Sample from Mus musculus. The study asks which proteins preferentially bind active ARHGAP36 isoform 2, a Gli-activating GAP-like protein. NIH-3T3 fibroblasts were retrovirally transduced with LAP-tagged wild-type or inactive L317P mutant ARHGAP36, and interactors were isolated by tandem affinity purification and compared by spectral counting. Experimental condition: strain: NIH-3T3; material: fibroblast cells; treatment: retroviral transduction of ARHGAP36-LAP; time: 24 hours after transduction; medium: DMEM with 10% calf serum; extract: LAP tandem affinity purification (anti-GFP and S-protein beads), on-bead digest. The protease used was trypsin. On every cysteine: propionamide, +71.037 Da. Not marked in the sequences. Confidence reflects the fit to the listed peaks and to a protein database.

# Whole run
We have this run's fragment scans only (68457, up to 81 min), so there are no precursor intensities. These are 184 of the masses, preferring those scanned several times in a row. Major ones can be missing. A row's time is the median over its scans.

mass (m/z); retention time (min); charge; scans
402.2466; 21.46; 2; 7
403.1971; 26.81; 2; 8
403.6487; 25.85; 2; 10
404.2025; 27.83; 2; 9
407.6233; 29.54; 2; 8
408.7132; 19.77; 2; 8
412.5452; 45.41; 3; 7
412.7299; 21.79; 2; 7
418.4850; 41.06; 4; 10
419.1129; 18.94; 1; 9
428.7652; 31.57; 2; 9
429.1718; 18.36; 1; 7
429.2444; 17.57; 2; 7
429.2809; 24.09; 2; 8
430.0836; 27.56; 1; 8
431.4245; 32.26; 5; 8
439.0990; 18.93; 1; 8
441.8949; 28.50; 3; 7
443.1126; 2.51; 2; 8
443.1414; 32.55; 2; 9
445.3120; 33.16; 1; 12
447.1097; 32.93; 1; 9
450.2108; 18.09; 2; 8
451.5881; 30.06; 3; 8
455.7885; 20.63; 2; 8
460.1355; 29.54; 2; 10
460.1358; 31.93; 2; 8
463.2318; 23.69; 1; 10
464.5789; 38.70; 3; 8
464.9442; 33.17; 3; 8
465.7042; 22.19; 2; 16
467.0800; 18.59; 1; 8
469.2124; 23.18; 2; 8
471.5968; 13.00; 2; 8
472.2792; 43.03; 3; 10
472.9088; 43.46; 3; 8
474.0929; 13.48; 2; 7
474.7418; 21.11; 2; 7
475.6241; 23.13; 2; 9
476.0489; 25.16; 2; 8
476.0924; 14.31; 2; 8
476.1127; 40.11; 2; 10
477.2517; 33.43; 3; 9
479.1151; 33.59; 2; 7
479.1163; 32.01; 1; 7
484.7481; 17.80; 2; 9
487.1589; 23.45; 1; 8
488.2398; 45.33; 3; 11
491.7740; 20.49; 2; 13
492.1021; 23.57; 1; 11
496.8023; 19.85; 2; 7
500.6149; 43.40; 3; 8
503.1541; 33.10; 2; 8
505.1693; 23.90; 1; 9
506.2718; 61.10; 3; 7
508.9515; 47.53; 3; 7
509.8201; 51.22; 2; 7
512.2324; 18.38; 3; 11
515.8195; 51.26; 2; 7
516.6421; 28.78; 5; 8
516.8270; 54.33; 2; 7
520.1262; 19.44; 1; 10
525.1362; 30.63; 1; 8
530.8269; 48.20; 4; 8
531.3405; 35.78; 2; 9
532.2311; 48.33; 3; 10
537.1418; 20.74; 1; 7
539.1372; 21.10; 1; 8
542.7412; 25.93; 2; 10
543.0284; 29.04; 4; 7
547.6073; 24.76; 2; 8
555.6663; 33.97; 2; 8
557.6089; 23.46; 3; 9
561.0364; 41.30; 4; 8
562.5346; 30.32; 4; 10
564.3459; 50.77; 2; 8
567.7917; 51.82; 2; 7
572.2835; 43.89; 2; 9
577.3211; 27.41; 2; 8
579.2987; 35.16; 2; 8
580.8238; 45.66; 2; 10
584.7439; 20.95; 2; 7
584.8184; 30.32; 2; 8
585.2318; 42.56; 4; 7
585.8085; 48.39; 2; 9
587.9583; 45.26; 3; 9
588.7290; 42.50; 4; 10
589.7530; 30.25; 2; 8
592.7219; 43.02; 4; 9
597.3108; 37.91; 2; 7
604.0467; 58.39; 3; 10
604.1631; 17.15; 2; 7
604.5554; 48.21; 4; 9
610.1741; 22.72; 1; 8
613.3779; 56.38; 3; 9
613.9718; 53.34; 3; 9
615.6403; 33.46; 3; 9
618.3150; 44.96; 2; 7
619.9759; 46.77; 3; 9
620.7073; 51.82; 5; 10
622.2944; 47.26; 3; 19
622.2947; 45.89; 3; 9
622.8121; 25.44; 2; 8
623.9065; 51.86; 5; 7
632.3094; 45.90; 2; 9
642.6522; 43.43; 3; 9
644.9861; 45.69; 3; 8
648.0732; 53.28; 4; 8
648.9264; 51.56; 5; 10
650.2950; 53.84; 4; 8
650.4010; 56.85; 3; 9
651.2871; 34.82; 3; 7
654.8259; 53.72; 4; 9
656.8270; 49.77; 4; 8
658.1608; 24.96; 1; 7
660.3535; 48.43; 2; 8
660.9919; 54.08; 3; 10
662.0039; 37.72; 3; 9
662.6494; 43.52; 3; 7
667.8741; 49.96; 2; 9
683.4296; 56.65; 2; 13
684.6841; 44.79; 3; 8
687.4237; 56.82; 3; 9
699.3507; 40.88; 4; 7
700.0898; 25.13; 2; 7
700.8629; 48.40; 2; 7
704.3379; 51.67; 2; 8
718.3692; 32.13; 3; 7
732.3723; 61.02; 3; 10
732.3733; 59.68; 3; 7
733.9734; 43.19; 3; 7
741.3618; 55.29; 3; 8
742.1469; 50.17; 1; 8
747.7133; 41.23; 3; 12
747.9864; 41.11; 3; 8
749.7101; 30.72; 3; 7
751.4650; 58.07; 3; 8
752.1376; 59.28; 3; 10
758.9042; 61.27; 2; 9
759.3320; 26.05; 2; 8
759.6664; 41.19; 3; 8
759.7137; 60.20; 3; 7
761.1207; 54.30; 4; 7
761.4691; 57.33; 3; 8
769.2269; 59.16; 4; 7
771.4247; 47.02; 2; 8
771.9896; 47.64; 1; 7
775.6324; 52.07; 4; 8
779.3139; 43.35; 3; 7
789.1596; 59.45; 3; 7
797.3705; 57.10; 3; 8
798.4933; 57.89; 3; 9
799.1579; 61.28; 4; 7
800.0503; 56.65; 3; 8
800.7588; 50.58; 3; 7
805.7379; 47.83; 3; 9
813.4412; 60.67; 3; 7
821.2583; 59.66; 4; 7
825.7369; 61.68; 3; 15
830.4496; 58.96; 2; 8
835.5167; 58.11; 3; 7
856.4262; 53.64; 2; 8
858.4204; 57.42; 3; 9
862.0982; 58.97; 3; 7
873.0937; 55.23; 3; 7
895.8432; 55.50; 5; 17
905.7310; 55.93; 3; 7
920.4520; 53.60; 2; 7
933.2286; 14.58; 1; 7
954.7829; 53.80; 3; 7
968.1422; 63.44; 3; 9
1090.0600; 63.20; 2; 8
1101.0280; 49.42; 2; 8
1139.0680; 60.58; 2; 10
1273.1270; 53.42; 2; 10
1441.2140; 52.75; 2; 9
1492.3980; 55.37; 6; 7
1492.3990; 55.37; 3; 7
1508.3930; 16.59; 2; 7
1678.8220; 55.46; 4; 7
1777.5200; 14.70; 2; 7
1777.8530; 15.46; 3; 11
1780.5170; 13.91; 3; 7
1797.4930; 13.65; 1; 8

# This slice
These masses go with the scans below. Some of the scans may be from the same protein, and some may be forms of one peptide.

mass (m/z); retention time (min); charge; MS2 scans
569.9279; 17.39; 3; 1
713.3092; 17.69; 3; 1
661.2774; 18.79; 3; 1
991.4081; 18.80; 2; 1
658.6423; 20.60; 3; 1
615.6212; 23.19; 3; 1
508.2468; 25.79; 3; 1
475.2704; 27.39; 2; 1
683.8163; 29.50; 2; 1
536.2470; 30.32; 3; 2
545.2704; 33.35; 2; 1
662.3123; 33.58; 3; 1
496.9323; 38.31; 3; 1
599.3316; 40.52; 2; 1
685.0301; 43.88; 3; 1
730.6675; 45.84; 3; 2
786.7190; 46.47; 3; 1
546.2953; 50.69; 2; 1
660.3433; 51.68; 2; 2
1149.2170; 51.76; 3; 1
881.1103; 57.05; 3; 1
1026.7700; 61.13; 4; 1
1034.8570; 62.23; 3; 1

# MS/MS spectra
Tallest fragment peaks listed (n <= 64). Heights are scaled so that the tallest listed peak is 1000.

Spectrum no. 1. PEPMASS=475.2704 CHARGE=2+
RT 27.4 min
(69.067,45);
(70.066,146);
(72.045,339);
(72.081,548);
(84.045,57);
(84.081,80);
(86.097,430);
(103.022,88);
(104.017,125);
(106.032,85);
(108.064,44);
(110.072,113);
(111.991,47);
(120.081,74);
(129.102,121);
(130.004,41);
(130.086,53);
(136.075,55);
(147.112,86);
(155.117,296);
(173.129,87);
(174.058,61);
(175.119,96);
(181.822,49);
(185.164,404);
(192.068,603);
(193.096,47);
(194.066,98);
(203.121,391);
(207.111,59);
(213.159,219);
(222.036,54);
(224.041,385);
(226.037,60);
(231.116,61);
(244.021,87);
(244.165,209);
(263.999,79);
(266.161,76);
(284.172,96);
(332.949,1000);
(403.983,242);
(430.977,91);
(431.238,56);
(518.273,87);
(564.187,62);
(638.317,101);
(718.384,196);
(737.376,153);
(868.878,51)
Peak labels: 147.112 y1 +K; 244.165 y2 +P; 638.317 y6; 737.376 y7 +V; 213.159 b2 +VL; 129.102 y1-H2O; 130.086 y1-NH3; 185.164 a2; 70.066 imm(P); 72.081 imm(V); 84.081 imm(K-NH3); 86.097 imm(L/I); 136.075 imm(Y)
Suggested sequence: VLVSYGSPK, probability 0.95
From: A kinase anchor protein 11 (Akap11, E9Q777)

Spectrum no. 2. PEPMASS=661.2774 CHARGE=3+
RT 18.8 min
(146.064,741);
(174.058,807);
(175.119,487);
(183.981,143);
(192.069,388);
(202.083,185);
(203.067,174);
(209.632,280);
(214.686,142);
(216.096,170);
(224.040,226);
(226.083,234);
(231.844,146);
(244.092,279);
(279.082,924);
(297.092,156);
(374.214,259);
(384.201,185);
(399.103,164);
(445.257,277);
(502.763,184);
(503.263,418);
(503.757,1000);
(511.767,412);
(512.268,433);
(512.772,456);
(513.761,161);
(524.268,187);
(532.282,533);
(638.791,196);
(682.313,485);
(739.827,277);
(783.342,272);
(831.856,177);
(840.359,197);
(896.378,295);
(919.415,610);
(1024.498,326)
Peak labels: 175.119 y1 +R; 374.214 y3 +AQ; 445.257 y4 +A; 532.282 y5 +S; 919.415 y9; 524.268 y10²⁺ +K; 638.791 y12²⁺ +ND; 682.313 y13²⁺ +S; 739.827 y14²⁺ +D; 783.342 y15²⁺ +S; 840.359 y16²⁺ +N; 174.058 b1 +(ac)-M; 831.856 y16-NH3²⁺; 896.378 y17-NH3²⁺; 146.064 a1; 202.083 internal-NS; 203.067 internal-SD; 216.096 internal-QS; 226.083 internal-EN-H2O; 244.092 internal-EN
Suggested sequence: (ac)-MENSDSNDKGSDQSAAQR, probability 0.99
From: E3 ubiquitin-protein ligase RLIM (Rlim, Q9WTV7)

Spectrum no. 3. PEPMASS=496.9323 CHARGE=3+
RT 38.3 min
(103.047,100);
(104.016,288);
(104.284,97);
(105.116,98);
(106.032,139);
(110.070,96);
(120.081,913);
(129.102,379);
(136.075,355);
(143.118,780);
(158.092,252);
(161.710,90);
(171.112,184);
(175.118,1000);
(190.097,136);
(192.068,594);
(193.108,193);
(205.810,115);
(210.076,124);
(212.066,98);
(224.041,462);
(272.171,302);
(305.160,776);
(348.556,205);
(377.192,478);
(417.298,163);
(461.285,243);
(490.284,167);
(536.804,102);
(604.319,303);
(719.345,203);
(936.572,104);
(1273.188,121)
Peak labels: 175.118 y1 +R; 377.192 y3 +AM; 490.284 y4 +L; 604.319 y5 +N; 719.345 y6 +D; 171.112 b2 +GL; 158.092 y1-NH3; 143.118 a2
Suggested sequence: GLTKEQIDNLAMR, probability 0.98
From: E3 ubiquitin-protein ligase RLIM (Rlim, Q9WTV7)

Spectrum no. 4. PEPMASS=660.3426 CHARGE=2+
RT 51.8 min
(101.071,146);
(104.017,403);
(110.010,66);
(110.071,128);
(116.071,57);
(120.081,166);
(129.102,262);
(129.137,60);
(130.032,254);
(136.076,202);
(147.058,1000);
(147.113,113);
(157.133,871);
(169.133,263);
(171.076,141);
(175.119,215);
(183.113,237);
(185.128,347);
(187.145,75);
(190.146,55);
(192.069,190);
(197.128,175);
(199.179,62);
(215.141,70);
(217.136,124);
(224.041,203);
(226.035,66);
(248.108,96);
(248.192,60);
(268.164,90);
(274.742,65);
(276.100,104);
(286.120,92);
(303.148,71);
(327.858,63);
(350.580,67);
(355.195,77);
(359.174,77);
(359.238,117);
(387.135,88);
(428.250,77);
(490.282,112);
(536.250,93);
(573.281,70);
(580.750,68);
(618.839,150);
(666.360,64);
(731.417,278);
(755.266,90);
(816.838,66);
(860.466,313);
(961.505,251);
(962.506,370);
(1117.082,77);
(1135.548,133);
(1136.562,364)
Peak labels: 175.119 y1 +R; 359.238 y3 +AL; 490.282 y4 +M; 731.417 y7 +AGL; 860.466 y8 +E; 961.505 y9 +T; 1135.548 y10 +C; 185.128 b2 +AI; 359.174 b3 +C; 157.133 a2
Suggested sequence: AICTEAGLMALR, probability 0.99
From: 26S proteasome regulatory subunit 4 (Psmc1, P62192)

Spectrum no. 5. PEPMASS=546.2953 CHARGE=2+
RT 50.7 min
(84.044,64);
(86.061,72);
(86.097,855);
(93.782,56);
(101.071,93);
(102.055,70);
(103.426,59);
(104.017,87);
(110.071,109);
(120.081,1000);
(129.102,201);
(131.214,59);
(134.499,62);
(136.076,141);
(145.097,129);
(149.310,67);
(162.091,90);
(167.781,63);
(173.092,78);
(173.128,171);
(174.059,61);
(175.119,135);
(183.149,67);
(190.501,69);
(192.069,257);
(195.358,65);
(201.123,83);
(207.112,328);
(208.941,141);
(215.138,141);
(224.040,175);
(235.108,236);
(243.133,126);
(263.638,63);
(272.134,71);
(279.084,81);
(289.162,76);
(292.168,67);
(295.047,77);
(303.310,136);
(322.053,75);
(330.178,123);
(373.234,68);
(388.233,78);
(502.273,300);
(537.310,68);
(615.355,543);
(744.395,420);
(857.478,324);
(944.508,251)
Peak labels: 175.119 y1 +R; 289.162 y2 +N; 388.233 y3 +V; 502.273 y4 +N; 615.355 y5 +I; 744.395 y6 +E; 857.478 y7 +L; 944.508 y8 +S; 235.108 b2 +FS; 272.134 y2-NH3; 330.178 b3-H2O; 207.112 a2; 173.128 internal-SL-CO; 201.123 internal-SL; 215.138 internal-LE-CO; 243.133 internal-LE; 84.044 imm(E-H2O); 86.097 imm(L/I); 102.055 imm(E); 120.081 imm(F)
Suggested sequence: FSLEINVNR, probability 0.99
From: E3 ubiquitin-protein ligase RLIM (Rlim, Q9WTV7)

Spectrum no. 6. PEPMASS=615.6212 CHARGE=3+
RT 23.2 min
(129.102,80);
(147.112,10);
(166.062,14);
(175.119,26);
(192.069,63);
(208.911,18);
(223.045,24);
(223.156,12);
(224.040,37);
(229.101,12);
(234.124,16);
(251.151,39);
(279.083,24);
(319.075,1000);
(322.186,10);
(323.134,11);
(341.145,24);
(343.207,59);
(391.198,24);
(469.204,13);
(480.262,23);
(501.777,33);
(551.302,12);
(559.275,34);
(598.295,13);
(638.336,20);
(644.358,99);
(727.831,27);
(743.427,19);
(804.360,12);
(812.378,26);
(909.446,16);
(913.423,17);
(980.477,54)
Peak labels: 175.119 y1 +R; 343.207 y3 +PA; 480.262 y4 +H; 551.302 y5 +A; 638.336 y6 +S; 812.378 y7 +C; 913.423 y8 +T; 727.831 y13²⁺; 391.198 b3 +KFD; 804.360 b7
Suggested sequence: KFDPMGQQTCSAHPAR, probability 0.90
From: H/ACA ribonucleoprotein complex subunit 3 (Nop10, Q9CQS2)

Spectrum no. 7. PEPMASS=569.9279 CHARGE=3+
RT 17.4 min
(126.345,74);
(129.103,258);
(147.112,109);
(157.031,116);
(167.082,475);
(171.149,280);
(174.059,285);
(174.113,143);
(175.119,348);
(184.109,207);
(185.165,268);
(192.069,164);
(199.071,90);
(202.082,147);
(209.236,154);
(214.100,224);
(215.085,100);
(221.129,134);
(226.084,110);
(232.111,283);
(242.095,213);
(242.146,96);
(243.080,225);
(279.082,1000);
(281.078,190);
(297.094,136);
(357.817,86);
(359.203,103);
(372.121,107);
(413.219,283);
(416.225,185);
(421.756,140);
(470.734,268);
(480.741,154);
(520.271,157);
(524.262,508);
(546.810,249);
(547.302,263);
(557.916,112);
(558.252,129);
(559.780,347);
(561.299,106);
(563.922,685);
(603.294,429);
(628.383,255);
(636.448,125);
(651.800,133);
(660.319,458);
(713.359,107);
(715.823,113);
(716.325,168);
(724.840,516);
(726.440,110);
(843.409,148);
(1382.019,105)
Peak labels: 175.119 y1 +R; 359.203 y3 +PS; 416.225 y8²⁺; 480.741 y9²⁺ +E; 524.262 y10²⁺ +S; 559.780 y11²⁺ +A; 603.294 y12²⁺ +S; 660.319 y13²⁺ +N; 724.840 y14²⁺ +E; 651.800 y13-NH3²⁺; 716.325 y14-NH3²⁺; 242.095 b2-H2O; 243.080 b2-NH3; 372.121 b3-NH3; 232.111 a2; 563.922 precursor-H2O³⁺; 202.082 internal-NS
Suggested sequence: QMENSASESASARPSR, probability 0.99
From: E3 ubiquitin-protein ligase RLIM (Rlim, Q9WTV7)

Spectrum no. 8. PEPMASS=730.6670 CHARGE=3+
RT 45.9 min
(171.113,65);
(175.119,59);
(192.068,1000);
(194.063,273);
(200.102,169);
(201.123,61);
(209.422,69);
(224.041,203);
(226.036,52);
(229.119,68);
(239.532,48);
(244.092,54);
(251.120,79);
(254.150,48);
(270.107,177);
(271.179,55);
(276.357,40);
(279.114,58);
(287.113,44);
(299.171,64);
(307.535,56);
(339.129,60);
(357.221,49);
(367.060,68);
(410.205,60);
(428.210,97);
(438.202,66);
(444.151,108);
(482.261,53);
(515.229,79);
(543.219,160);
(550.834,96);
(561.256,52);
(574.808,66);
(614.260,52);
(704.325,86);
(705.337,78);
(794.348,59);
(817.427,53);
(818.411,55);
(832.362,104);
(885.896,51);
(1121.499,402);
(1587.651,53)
Peak labels: 175.119 y1 +R; 794.348 y6; 1121.499 y9 +PTE; 561.256 y9²⁺; 832.362 y14²⁺; 200.102 b3 +AGA; 299.171 b4 +V; 428.210 b5 +E; 410.205 b5-H2O; 254.150 internal-VPG; 270.107 internal-PGD; 543.219 internal-PGDCV
Suggested sequence: AGAVEVPGDCVPTEGDYHFR, probability 0.90
From: Obscurin-like protein 1 (Obsl1, D3YYU8)

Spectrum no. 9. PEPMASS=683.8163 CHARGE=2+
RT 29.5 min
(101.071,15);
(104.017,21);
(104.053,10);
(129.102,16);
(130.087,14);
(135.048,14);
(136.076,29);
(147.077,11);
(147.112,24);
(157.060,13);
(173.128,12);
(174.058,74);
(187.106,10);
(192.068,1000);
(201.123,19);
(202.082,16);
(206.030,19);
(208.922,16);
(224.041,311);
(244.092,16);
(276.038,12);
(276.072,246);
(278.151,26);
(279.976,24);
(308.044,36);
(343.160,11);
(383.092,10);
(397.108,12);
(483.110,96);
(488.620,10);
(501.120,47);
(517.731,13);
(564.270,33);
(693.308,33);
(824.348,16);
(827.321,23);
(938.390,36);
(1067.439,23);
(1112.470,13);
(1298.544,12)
Peak labels: 564.270 y5; 693.308 y6 +E; 824.348 y7 +M; 938.390 y8 +N; 1067.439 y9 +E; 201.123 b2 +LS; 173.128 a2; 101.071 imm(Q); 104.053 imm(M)
Suggested sequence: LSVENMESSSQR, probability 0.90
From: E3 ubiquitin-protein ligase RLIM (Rlim, Q9WTV7)

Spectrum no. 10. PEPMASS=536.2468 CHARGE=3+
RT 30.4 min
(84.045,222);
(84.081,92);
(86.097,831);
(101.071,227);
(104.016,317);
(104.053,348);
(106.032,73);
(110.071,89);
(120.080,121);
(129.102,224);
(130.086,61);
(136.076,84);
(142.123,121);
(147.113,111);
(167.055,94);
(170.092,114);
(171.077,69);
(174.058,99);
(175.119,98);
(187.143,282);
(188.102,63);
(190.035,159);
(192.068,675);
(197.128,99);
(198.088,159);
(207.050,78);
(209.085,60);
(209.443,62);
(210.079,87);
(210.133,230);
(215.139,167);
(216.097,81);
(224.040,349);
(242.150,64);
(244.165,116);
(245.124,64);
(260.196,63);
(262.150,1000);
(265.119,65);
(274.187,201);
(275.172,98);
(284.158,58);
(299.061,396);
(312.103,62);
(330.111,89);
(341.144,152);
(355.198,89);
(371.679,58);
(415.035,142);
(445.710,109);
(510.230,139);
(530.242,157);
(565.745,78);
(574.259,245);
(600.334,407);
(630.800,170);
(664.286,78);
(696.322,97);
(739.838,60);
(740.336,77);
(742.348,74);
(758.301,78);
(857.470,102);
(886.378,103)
Peak labels: 175.119 y1 +R; 262.150 y2 +S; 445.710 y7²⁺; 510.230 y8²⁺ +E; 574.259 y9²⁺ +Q; 630.800 y10²⁺ +L; 696.322 y11²⁺ +M; 739.838 y12²⁺ +S; 216.097 b2 +QS; 245.124 y2-NH3; 742.348 y6-NH3; 371.679 y6-NH3²⁺; 565.745 y9-NH3²⁺; 198.088 b2-H2O; 330.111 b3-NH3; 664.286 b11-H2O²⁺; 101.071 a1; 188.102 a2; 530.242 precursor-H2O³⁺; 84.045 imm(E-H2O); 86.097 imm(L/I); 104.053 imm(M); 740.336 y12²⁺ 13C
Suggested sequence: QSMLQEMPERDSR, probability 0.99
From: Ubiquinol-cytochrome-c reductase complex assembly factor 3 (Uqcc3, Q8K2T4)

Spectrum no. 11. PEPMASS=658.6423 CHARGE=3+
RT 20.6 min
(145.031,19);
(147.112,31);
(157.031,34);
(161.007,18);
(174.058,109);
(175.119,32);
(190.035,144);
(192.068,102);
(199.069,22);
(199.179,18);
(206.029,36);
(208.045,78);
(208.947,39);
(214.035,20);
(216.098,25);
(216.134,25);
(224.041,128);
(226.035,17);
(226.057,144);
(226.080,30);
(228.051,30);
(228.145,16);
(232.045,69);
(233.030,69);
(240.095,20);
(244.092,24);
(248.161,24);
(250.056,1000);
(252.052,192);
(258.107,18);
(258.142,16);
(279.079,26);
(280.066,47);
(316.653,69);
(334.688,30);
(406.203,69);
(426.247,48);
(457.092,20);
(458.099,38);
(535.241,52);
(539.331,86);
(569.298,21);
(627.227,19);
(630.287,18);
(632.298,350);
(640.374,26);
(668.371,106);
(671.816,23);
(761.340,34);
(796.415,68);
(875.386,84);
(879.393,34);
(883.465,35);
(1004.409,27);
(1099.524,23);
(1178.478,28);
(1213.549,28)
Peak labels: 175.119 y1 +R; 406.203 y4 +GSS; 535.241 y5 +E; 632.298 y6 +P; 316.653 y6²⁺; 761.340 y7 +E; 875.386 y8 +N; 1004.409 y9 +E; 1178.478 y11 +SS; 228.145 b2 +RA; 426.247 b4 +PT; 539.331 b5 +L; 668.371 b6 +E; 334.688 b6²⁺; 883.465 b8 +QS; 1099.524 b10 +SE; 671.816 b12²⁺ +NE; 640.374 a6
Suggested sequence: RAPTLEQSSENEPEGSSR, probability 0.99
From: E3 ubiquitin-protein ligase RLIM (Rlim, Q9WTV7)

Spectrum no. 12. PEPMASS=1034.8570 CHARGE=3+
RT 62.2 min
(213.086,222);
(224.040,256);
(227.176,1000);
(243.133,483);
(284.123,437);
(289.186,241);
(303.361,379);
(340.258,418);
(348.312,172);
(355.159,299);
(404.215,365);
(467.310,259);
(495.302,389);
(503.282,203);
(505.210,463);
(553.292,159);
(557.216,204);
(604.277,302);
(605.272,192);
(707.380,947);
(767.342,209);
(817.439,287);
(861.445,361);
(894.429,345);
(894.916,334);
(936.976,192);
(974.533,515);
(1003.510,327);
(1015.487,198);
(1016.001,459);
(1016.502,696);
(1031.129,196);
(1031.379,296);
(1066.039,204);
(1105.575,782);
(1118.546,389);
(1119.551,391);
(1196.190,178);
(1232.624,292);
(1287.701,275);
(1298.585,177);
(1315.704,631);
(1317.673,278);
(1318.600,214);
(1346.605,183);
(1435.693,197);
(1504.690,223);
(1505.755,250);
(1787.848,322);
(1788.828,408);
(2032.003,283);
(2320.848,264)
Peak labels: 289.186 y3 +AAK; 404.215 y4 +D; 503.282 y5 +V; 817.439 y8 +SNL; 1003.510 y9 +W; 1118.546 y10 +D; 1787.848 y17; 894.429 y17²⁺; 495.302 b4; 707.380 b6 +PD; 861.445 b8 +PG; 974.533 b9 +L; 1105.575 b10 +M; 553.292 b10²⁺; 1315.704 b12 +PL; 467.310 a4; 284.123 internal-PDA; 355.159 internal-PDAA; 557.216 internal-PDAASD; 1119.551 y10 13C
Suggested sequence: RQPIPDPGLMPLPDAASDLDWSNLVDAAK, probability 0.90
From: Signal-induced proliferation-associated 1-like protein 1 (Sipa1l1, Q8C0T5)

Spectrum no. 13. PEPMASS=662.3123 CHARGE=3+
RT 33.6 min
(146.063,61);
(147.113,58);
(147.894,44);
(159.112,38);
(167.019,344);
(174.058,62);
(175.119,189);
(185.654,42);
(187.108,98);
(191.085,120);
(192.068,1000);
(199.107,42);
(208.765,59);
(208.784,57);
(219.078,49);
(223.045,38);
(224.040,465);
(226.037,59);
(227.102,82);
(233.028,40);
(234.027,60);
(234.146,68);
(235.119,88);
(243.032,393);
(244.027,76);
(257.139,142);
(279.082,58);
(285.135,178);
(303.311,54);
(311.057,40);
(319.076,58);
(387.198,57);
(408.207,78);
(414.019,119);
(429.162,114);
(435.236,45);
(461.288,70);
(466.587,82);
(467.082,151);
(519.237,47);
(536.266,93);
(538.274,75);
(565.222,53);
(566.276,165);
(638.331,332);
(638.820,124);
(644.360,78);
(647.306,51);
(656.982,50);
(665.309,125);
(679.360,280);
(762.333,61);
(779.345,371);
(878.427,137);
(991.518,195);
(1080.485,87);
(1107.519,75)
Peak labels: 147.113 y1 +K; 234.146 y2 +S; 408.207 y4 +SS; 536.266 y5 +Q; 665.309 y6 +E; 779.345 y7 +N; 878.427 y8 +V; 1080.485 y10 +SD; 219.078 b2 +MS; 227.102 b4²⁺ +PH; 566.276 b5 +L; 679.360 b6 +L; 1107.519 b10; 519.237 y5-NH3; 647.306 y6-H2O; 762.333 y7-NH3; 191.085 a2; 429.162 internal-PESD; 435.236 internal-SPHL; 461.288 internal-PHLL
Suggested sequence: MSPHLLPESDVNEQSSSK, probability 0.99
From: Processing of 1, ribonuclease P/MRP family, (S. cerevisiae) (Pop1, Q8K205)

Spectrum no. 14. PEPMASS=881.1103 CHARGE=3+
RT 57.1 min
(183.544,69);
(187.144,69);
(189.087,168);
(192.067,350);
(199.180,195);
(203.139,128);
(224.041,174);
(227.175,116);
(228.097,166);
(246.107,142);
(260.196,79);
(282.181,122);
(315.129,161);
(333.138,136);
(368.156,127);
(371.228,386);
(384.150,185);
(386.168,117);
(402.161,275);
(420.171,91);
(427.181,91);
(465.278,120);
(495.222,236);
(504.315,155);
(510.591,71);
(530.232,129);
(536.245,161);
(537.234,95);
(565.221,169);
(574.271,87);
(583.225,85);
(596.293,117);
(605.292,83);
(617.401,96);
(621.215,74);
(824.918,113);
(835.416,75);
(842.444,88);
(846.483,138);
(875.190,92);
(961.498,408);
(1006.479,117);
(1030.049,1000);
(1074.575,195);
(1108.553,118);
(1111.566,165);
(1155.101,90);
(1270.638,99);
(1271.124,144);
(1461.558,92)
Peak labels: 495.222 y4; 1030.049 y18²⁺; 1111.566 y19²⁺ +Y; 1155.101 y20²⁺ +S; 333.138 b4; 420.171 b5 +S; 583.225 b6 +Y; 315.129 b4-H2O; 402.161 b5-H2O; 565.221 b6-H2O; 1108.553 b21-H2O²⁺; 228.097 internal-SGT-H2O; 246.107 internal-SGT; 282.181 internal-API
Suggested sequence: SSGTSYPDVLKCLKAPILSDSSCK, probability 0.60
From: Serine protease 1 (PRSS1, P00760, Bos taurus), a common contaminant, if the peptide is right

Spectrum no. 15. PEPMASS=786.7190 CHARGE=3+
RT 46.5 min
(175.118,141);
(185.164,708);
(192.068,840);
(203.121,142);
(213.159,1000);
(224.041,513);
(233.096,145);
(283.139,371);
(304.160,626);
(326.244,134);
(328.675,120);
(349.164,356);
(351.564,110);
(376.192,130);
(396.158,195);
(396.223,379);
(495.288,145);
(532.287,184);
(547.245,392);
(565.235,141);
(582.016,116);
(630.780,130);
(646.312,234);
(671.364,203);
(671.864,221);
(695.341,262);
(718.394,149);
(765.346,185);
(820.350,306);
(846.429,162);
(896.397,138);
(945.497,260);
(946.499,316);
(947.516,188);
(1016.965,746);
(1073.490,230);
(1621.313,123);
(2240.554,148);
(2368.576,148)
Peak labels: 175.118 y1 +R; 304.160 y2 +E; 547.245 y5 +AGD; 646.312 y6 +V; 820.350 y7 +C; 1016.965 y19²⁺; 1073.490 y20²⁺ +L; 213.159 b2 +LV; 326.244 b3 +L; 185.164 a2
Suggested sequence: LVLPAARPSDGGEFQCVAGDER, probability 0.90
From: Obscurin-like protein 1 (Obsl1, D3YYU8)

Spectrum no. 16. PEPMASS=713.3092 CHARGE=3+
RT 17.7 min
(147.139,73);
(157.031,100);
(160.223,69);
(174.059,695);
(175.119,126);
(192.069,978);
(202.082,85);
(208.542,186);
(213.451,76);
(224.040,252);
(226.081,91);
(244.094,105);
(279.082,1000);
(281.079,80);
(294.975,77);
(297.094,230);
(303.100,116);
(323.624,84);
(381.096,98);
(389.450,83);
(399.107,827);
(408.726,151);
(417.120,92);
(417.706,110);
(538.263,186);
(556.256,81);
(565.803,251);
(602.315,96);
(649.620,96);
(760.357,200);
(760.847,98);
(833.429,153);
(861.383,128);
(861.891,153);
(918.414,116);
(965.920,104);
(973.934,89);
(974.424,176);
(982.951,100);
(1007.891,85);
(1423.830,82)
Against scan 2, this peptide measures about 156.10 Da heavier. Shared peaks include that scan's b1 and y1. Moved by the same mass, divided by the ion's charge: that scan's y10²⁺ to 602.315 (y11²⁺ here), y13²⁺ to 760.357 (y14²⁺ here), y15²⁺ to 861.383 (y16²⁺ here), y16²⁺ to 918.414 (y17²⁺ here).
Peak labels: 175.119 y1 +R; 408.726 y7²⁺; 538.263 y10²⁺ +GSD; 602.315 y11²⁺ +K; 760.357 y14²⁺ +SND; 861.383 y16²⁺ +SD; 918.414 y17²⁺ +N; 982.951 y18²⁺ +E; 174.059 b1 +(ac)-M; 303.100 b2 +E; 973.934 y18-H2O²⁺; 974.424 y18-NH3²⁺; 861.891 y16²⁺ 13C
Suggested sequence: (ac)-MENSDSNDKGSDQSAAQRR, probability 0.90
From: E3 ubiquitin-protein ligase RLIM (Rlim, Q9WTV7)

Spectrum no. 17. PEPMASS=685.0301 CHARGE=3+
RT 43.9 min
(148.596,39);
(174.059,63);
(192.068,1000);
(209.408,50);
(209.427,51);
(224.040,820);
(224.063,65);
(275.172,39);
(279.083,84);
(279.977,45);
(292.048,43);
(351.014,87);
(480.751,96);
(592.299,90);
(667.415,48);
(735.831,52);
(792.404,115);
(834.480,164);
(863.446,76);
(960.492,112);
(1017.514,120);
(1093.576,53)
Peak labels: 275.172 y3 +GAK; 792.404 y8; 863.446 y9 +A; 960.492 y10 +P; 480.751 y10²⁺; 1017.514 y11 +G; 834.480 b8; 1093.576 b11 +MAG
Suggested sequence: IRPLEGPAMAGPASITTDGAK, probability 0.90
From: Proline-rich protein 12 (Prr12, E9PYL2)

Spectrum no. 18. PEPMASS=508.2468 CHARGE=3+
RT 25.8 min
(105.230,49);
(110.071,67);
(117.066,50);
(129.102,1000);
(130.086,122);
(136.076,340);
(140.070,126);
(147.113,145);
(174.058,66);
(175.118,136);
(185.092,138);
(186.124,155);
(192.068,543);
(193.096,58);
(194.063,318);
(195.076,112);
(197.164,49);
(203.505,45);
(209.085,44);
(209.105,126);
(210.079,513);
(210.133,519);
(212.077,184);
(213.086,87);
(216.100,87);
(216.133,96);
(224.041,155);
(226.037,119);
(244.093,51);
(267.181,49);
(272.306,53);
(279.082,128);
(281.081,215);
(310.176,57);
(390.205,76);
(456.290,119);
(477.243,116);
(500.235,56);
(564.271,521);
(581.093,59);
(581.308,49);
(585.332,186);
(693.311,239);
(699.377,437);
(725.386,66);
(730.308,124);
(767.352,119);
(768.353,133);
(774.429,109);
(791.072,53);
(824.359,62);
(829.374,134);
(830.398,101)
Relative to scan 9, this peptide measures about 156.10 Da heavier. The peaks in common include scan 9's y5, y6 and y7.
Peak labels: 175.118 y1 +R; 390.205 y3 +SQ; 477.243 y4 +S; 564.271 y5 +S; 693.311 y6 +E; 824.359 y7 +M; 456.290 b4; 585.332 b5 +E; 699.377 b6 +N
Suggested sequence: RLSVENMESSSQR, probability 0.99
From: E3 ubiquitin-protein ligase RLIM (Rlim, Q9WTV7)

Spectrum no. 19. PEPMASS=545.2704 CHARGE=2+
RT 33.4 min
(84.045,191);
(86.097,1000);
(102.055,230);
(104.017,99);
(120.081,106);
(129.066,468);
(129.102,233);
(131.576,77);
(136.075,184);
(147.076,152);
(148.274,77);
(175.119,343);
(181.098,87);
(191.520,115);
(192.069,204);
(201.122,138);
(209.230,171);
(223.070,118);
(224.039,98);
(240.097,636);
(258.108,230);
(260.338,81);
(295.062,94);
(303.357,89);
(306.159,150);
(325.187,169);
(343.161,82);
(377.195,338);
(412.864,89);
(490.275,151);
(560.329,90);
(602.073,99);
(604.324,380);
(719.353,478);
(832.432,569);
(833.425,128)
Against scan 3, the neutral mass is about 399.25 Da lighter. Recurring here: that scan's y1, y3, y4, y5 and y6.
Peak labels: 175.119 y1 +R; 306.159 y2 +M; 377.195 y3 +A; 490.275 y4 +L; 604.324 y5 +N; 719.353 y6 +D; 832.432 y7 +I; 258.108 b2 +EQ; 240.097 b2-H2O; 102.055 a1; 343.161 internal-IDN; 84.045 imm(E-H2O); 86.097 imm(L/I)
Suggested sequence: EQIDNLAMR, probability 0.99
From: E3 ubiquitin-protein ligase RLIM (Rlim, Q9WTV7)

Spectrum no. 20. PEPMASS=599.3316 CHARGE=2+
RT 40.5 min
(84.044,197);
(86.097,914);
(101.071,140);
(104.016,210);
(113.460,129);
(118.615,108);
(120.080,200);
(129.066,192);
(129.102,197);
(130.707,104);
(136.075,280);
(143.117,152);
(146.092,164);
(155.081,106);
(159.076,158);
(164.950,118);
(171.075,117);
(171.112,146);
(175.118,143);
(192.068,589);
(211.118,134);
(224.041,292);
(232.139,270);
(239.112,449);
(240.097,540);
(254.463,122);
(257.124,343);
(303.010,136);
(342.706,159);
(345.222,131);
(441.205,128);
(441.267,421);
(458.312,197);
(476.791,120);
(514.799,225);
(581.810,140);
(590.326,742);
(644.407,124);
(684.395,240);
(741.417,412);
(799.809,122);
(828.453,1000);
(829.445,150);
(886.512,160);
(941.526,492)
Peak labels: 175.118 y1 +R; 232.139 y2 +G; 345.222 y3 +L; 458.312 y4 +L; 684.395 y6 +PE; 342.706 y6²⁺; 741.417 y7 +G; 828.453 y8 +S; 941.526 y9 +I; 257.124 b2 +QQ; 239.112 b2-H2O; 240.097 b2-NH3; 101.071 a1; 590.326 precursor-H2O²⁺; 143.117 internal-LG-CO; 155.081 internal-GP; 171.112 internal-LG; 84.044 imm(E-H2O); 86.097 imm(L/I)
Suggested sequence: QQISGPELLGR, probability 0.99
From: E3 ubiquitin-protein ligase RLIM (Rlim, Q9WTV7)

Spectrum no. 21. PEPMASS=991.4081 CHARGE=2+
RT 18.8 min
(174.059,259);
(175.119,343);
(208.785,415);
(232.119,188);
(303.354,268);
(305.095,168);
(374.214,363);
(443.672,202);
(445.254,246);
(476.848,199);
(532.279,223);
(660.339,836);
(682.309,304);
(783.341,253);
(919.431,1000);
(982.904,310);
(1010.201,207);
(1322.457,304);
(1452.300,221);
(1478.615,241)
Same neutral mass as scan 2, in a different charge state and at about the same time. Recurring here: that scan's b1, y1, y3, y4, y5, y9, y13²⁺ and y15²⁺.
Peak labels: 175.119 y1 +R; 374.214 y3 +AQ; 445.254 y4 +A; 532.279 y5 +S; 660.339 y6 +Q; 919.431 y9 +GSD; 682.309 y13²⁺; 783.341 y15²⁺ +SD; 174.059 b1 +(ac)-M; 1322.457 b12; 982.904 precursor-NH3²⁺
Suggested sequence: (ac)-MENSDSNDKGSDQSAAQR, probability 0.99
From: E3 ubiquitin-protein ligase RLIM (Rlim, Q9WTV7)

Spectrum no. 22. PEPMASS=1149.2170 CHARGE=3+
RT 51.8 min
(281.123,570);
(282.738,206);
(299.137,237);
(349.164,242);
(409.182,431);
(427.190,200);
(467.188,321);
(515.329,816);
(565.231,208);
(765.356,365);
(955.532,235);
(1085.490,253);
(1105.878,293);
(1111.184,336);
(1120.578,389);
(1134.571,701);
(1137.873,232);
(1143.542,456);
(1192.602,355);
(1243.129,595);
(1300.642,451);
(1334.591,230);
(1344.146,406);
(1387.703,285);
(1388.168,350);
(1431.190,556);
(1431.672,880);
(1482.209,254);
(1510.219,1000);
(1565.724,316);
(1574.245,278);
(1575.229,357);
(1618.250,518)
Peak labels: 515.329 y4; 955.532 y18²⁺; 1120.578 y21²⁺ +NSE; 1192.602 y23²⁺ +GS; 1243.129 y24²⁺ +T; 1300.642 y25²⁺ +D; 1344.146 y26²⁺ +S; 1387.703 y27²⁺ +S; 1431.190 y28²⁺ +S; 1510.219 y30²⁺ +GT; 1574.245 y31²⁺ +Q; 299.137 b3 +NPS; 427.190 b4 +Q; 1565.724 y31-NH3²⁺; 281.123 b3-H2O; 409.182 b4-H2O; 467.188 b5-NH3; 1143.542 precursor-NH3³⁺
Suggested sequence: NPSQGTSSSDTGSNSESSGSGQRPPTIVLDLQVR, probability 0.90
From: E3 ubiquitin-protein ligase RLIM (Rlim, Q9WTV7)

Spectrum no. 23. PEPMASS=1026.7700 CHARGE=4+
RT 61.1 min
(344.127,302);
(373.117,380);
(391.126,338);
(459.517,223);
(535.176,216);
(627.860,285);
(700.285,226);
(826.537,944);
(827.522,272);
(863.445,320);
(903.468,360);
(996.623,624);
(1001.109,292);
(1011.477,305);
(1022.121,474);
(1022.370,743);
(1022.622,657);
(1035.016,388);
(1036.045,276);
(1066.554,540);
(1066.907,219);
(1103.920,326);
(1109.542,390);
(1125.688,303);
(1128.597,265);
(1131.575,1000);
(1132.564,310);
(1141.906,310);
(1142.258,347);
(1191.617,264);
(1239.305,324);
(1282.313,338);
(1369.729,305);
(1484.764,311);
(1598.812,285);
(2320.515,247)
Peak labels: 826.537 y7; 1125.688 y10 +EGL; 627.860 y11²⁺ +E; 1484.764 y13 +DD; 1035.016 y18²⁺; 1598.812 y28²⁺; 1103.920 y29³⁺ +L; 391.126 b3 +CSE; 535.176 b5 +GS; 1132.564 b20²⁺; 1282.313 b34³⁺; 373.117 b3-H2O; 344.127 internal-PMD
Suggested sequence: CSEGSFLLTTFPRPVTVEPMDQLDDEEGLPEKLVIK, probability 0.90
From: Non-POU domain-containing octamer-binding protein (Nono, Q99K48)

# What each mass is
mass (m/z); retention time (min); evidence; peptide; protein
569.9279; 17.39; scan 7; QMENSASESASARPSR; Rlim
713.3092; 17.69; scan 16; (ac)-MENSDSNDKGSDQSAAQRR; Rlim
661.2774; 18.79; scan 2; (ac)-MENSDSNDKGSDQSAAQR; Rlim
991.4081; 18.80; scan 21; (ac)-MENSDSNDKGSDQSAAQR; Rlim
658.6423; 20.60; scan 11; RAPTLEQSSENEPEGSSR; Rlim
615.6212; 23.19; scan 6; KFDPMGQQTCSAHPAR; Nop10
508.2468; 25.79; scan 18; RLSVENMESSSQR; Rlim
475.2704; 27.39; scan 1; VLVSYGSPK; Akap11
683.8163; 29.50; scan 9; LSVENMESSSQR; Rlim
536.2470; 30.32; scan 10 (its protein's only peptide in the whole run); QSMLQEMPERDSR; Uqcc3 (rests on one peptide)
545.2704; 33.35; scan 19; EQIDNLAMR; Rlim
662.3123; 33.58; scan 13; MSPHLLPESDVNEQSSSK; Pop1
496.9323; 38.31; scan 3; GLTKEQIDNLAMR; Rlim
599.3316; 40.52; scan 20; QQISGPELLGR; Rlim
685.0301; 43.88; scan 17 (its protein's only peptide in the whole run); IRPLEGPAMAGPASITTDGAK; Prr12 (rests on one peptide)
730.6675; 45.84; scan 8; AGAVEVPGDCVPTEGDYHFR; Obsl1
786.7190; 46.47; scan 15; LVLPAARPSDGGEFQCVAGDER; Obsl1
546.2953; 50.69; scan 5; FSLEINVNR; Rlim
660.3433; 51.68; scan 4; AICTEAGLMALR; Psmc1
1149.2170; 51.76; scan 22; NPSQGTSSSDTGSNSESSGSGQRPPTIVLDLQVR; Rlim
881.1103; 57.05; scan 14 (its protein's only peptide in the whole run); SSGTSYPDVLKCLKAPILSDSSCK (uncertain); PRSS1 of Bos taurus, a contaminant, if the peptide is right (rests on one peptide)
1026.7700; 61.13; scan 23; CSEGSFLLTTFPRPVTVEPMDQLDDEEGLPEKLVIK; Nono
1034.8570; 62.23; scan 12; RQPIPDPGLMPLPDAASDLDWSNLVDAAK; Sipa1l1

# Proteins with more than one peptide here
- Scans 2, 3, 5, 7, 9, 11, 16, 18, 19, 20, 21 and 22: 11 peptides of E3 ubiquitin-protein ligase RLIM (Rlim, Q9WTV7). These scans cover residues 1-19, 136-144, 161-189, 240-257, 266-276, 286-319 and 523-535 of its 600 residues.
- Scans 8 and 15: 2 peptides of Obscurin-like protein 1 (Obsl1, D3YYU8). These scans cover residues 572-591 and 864-885 of its 1804 residues.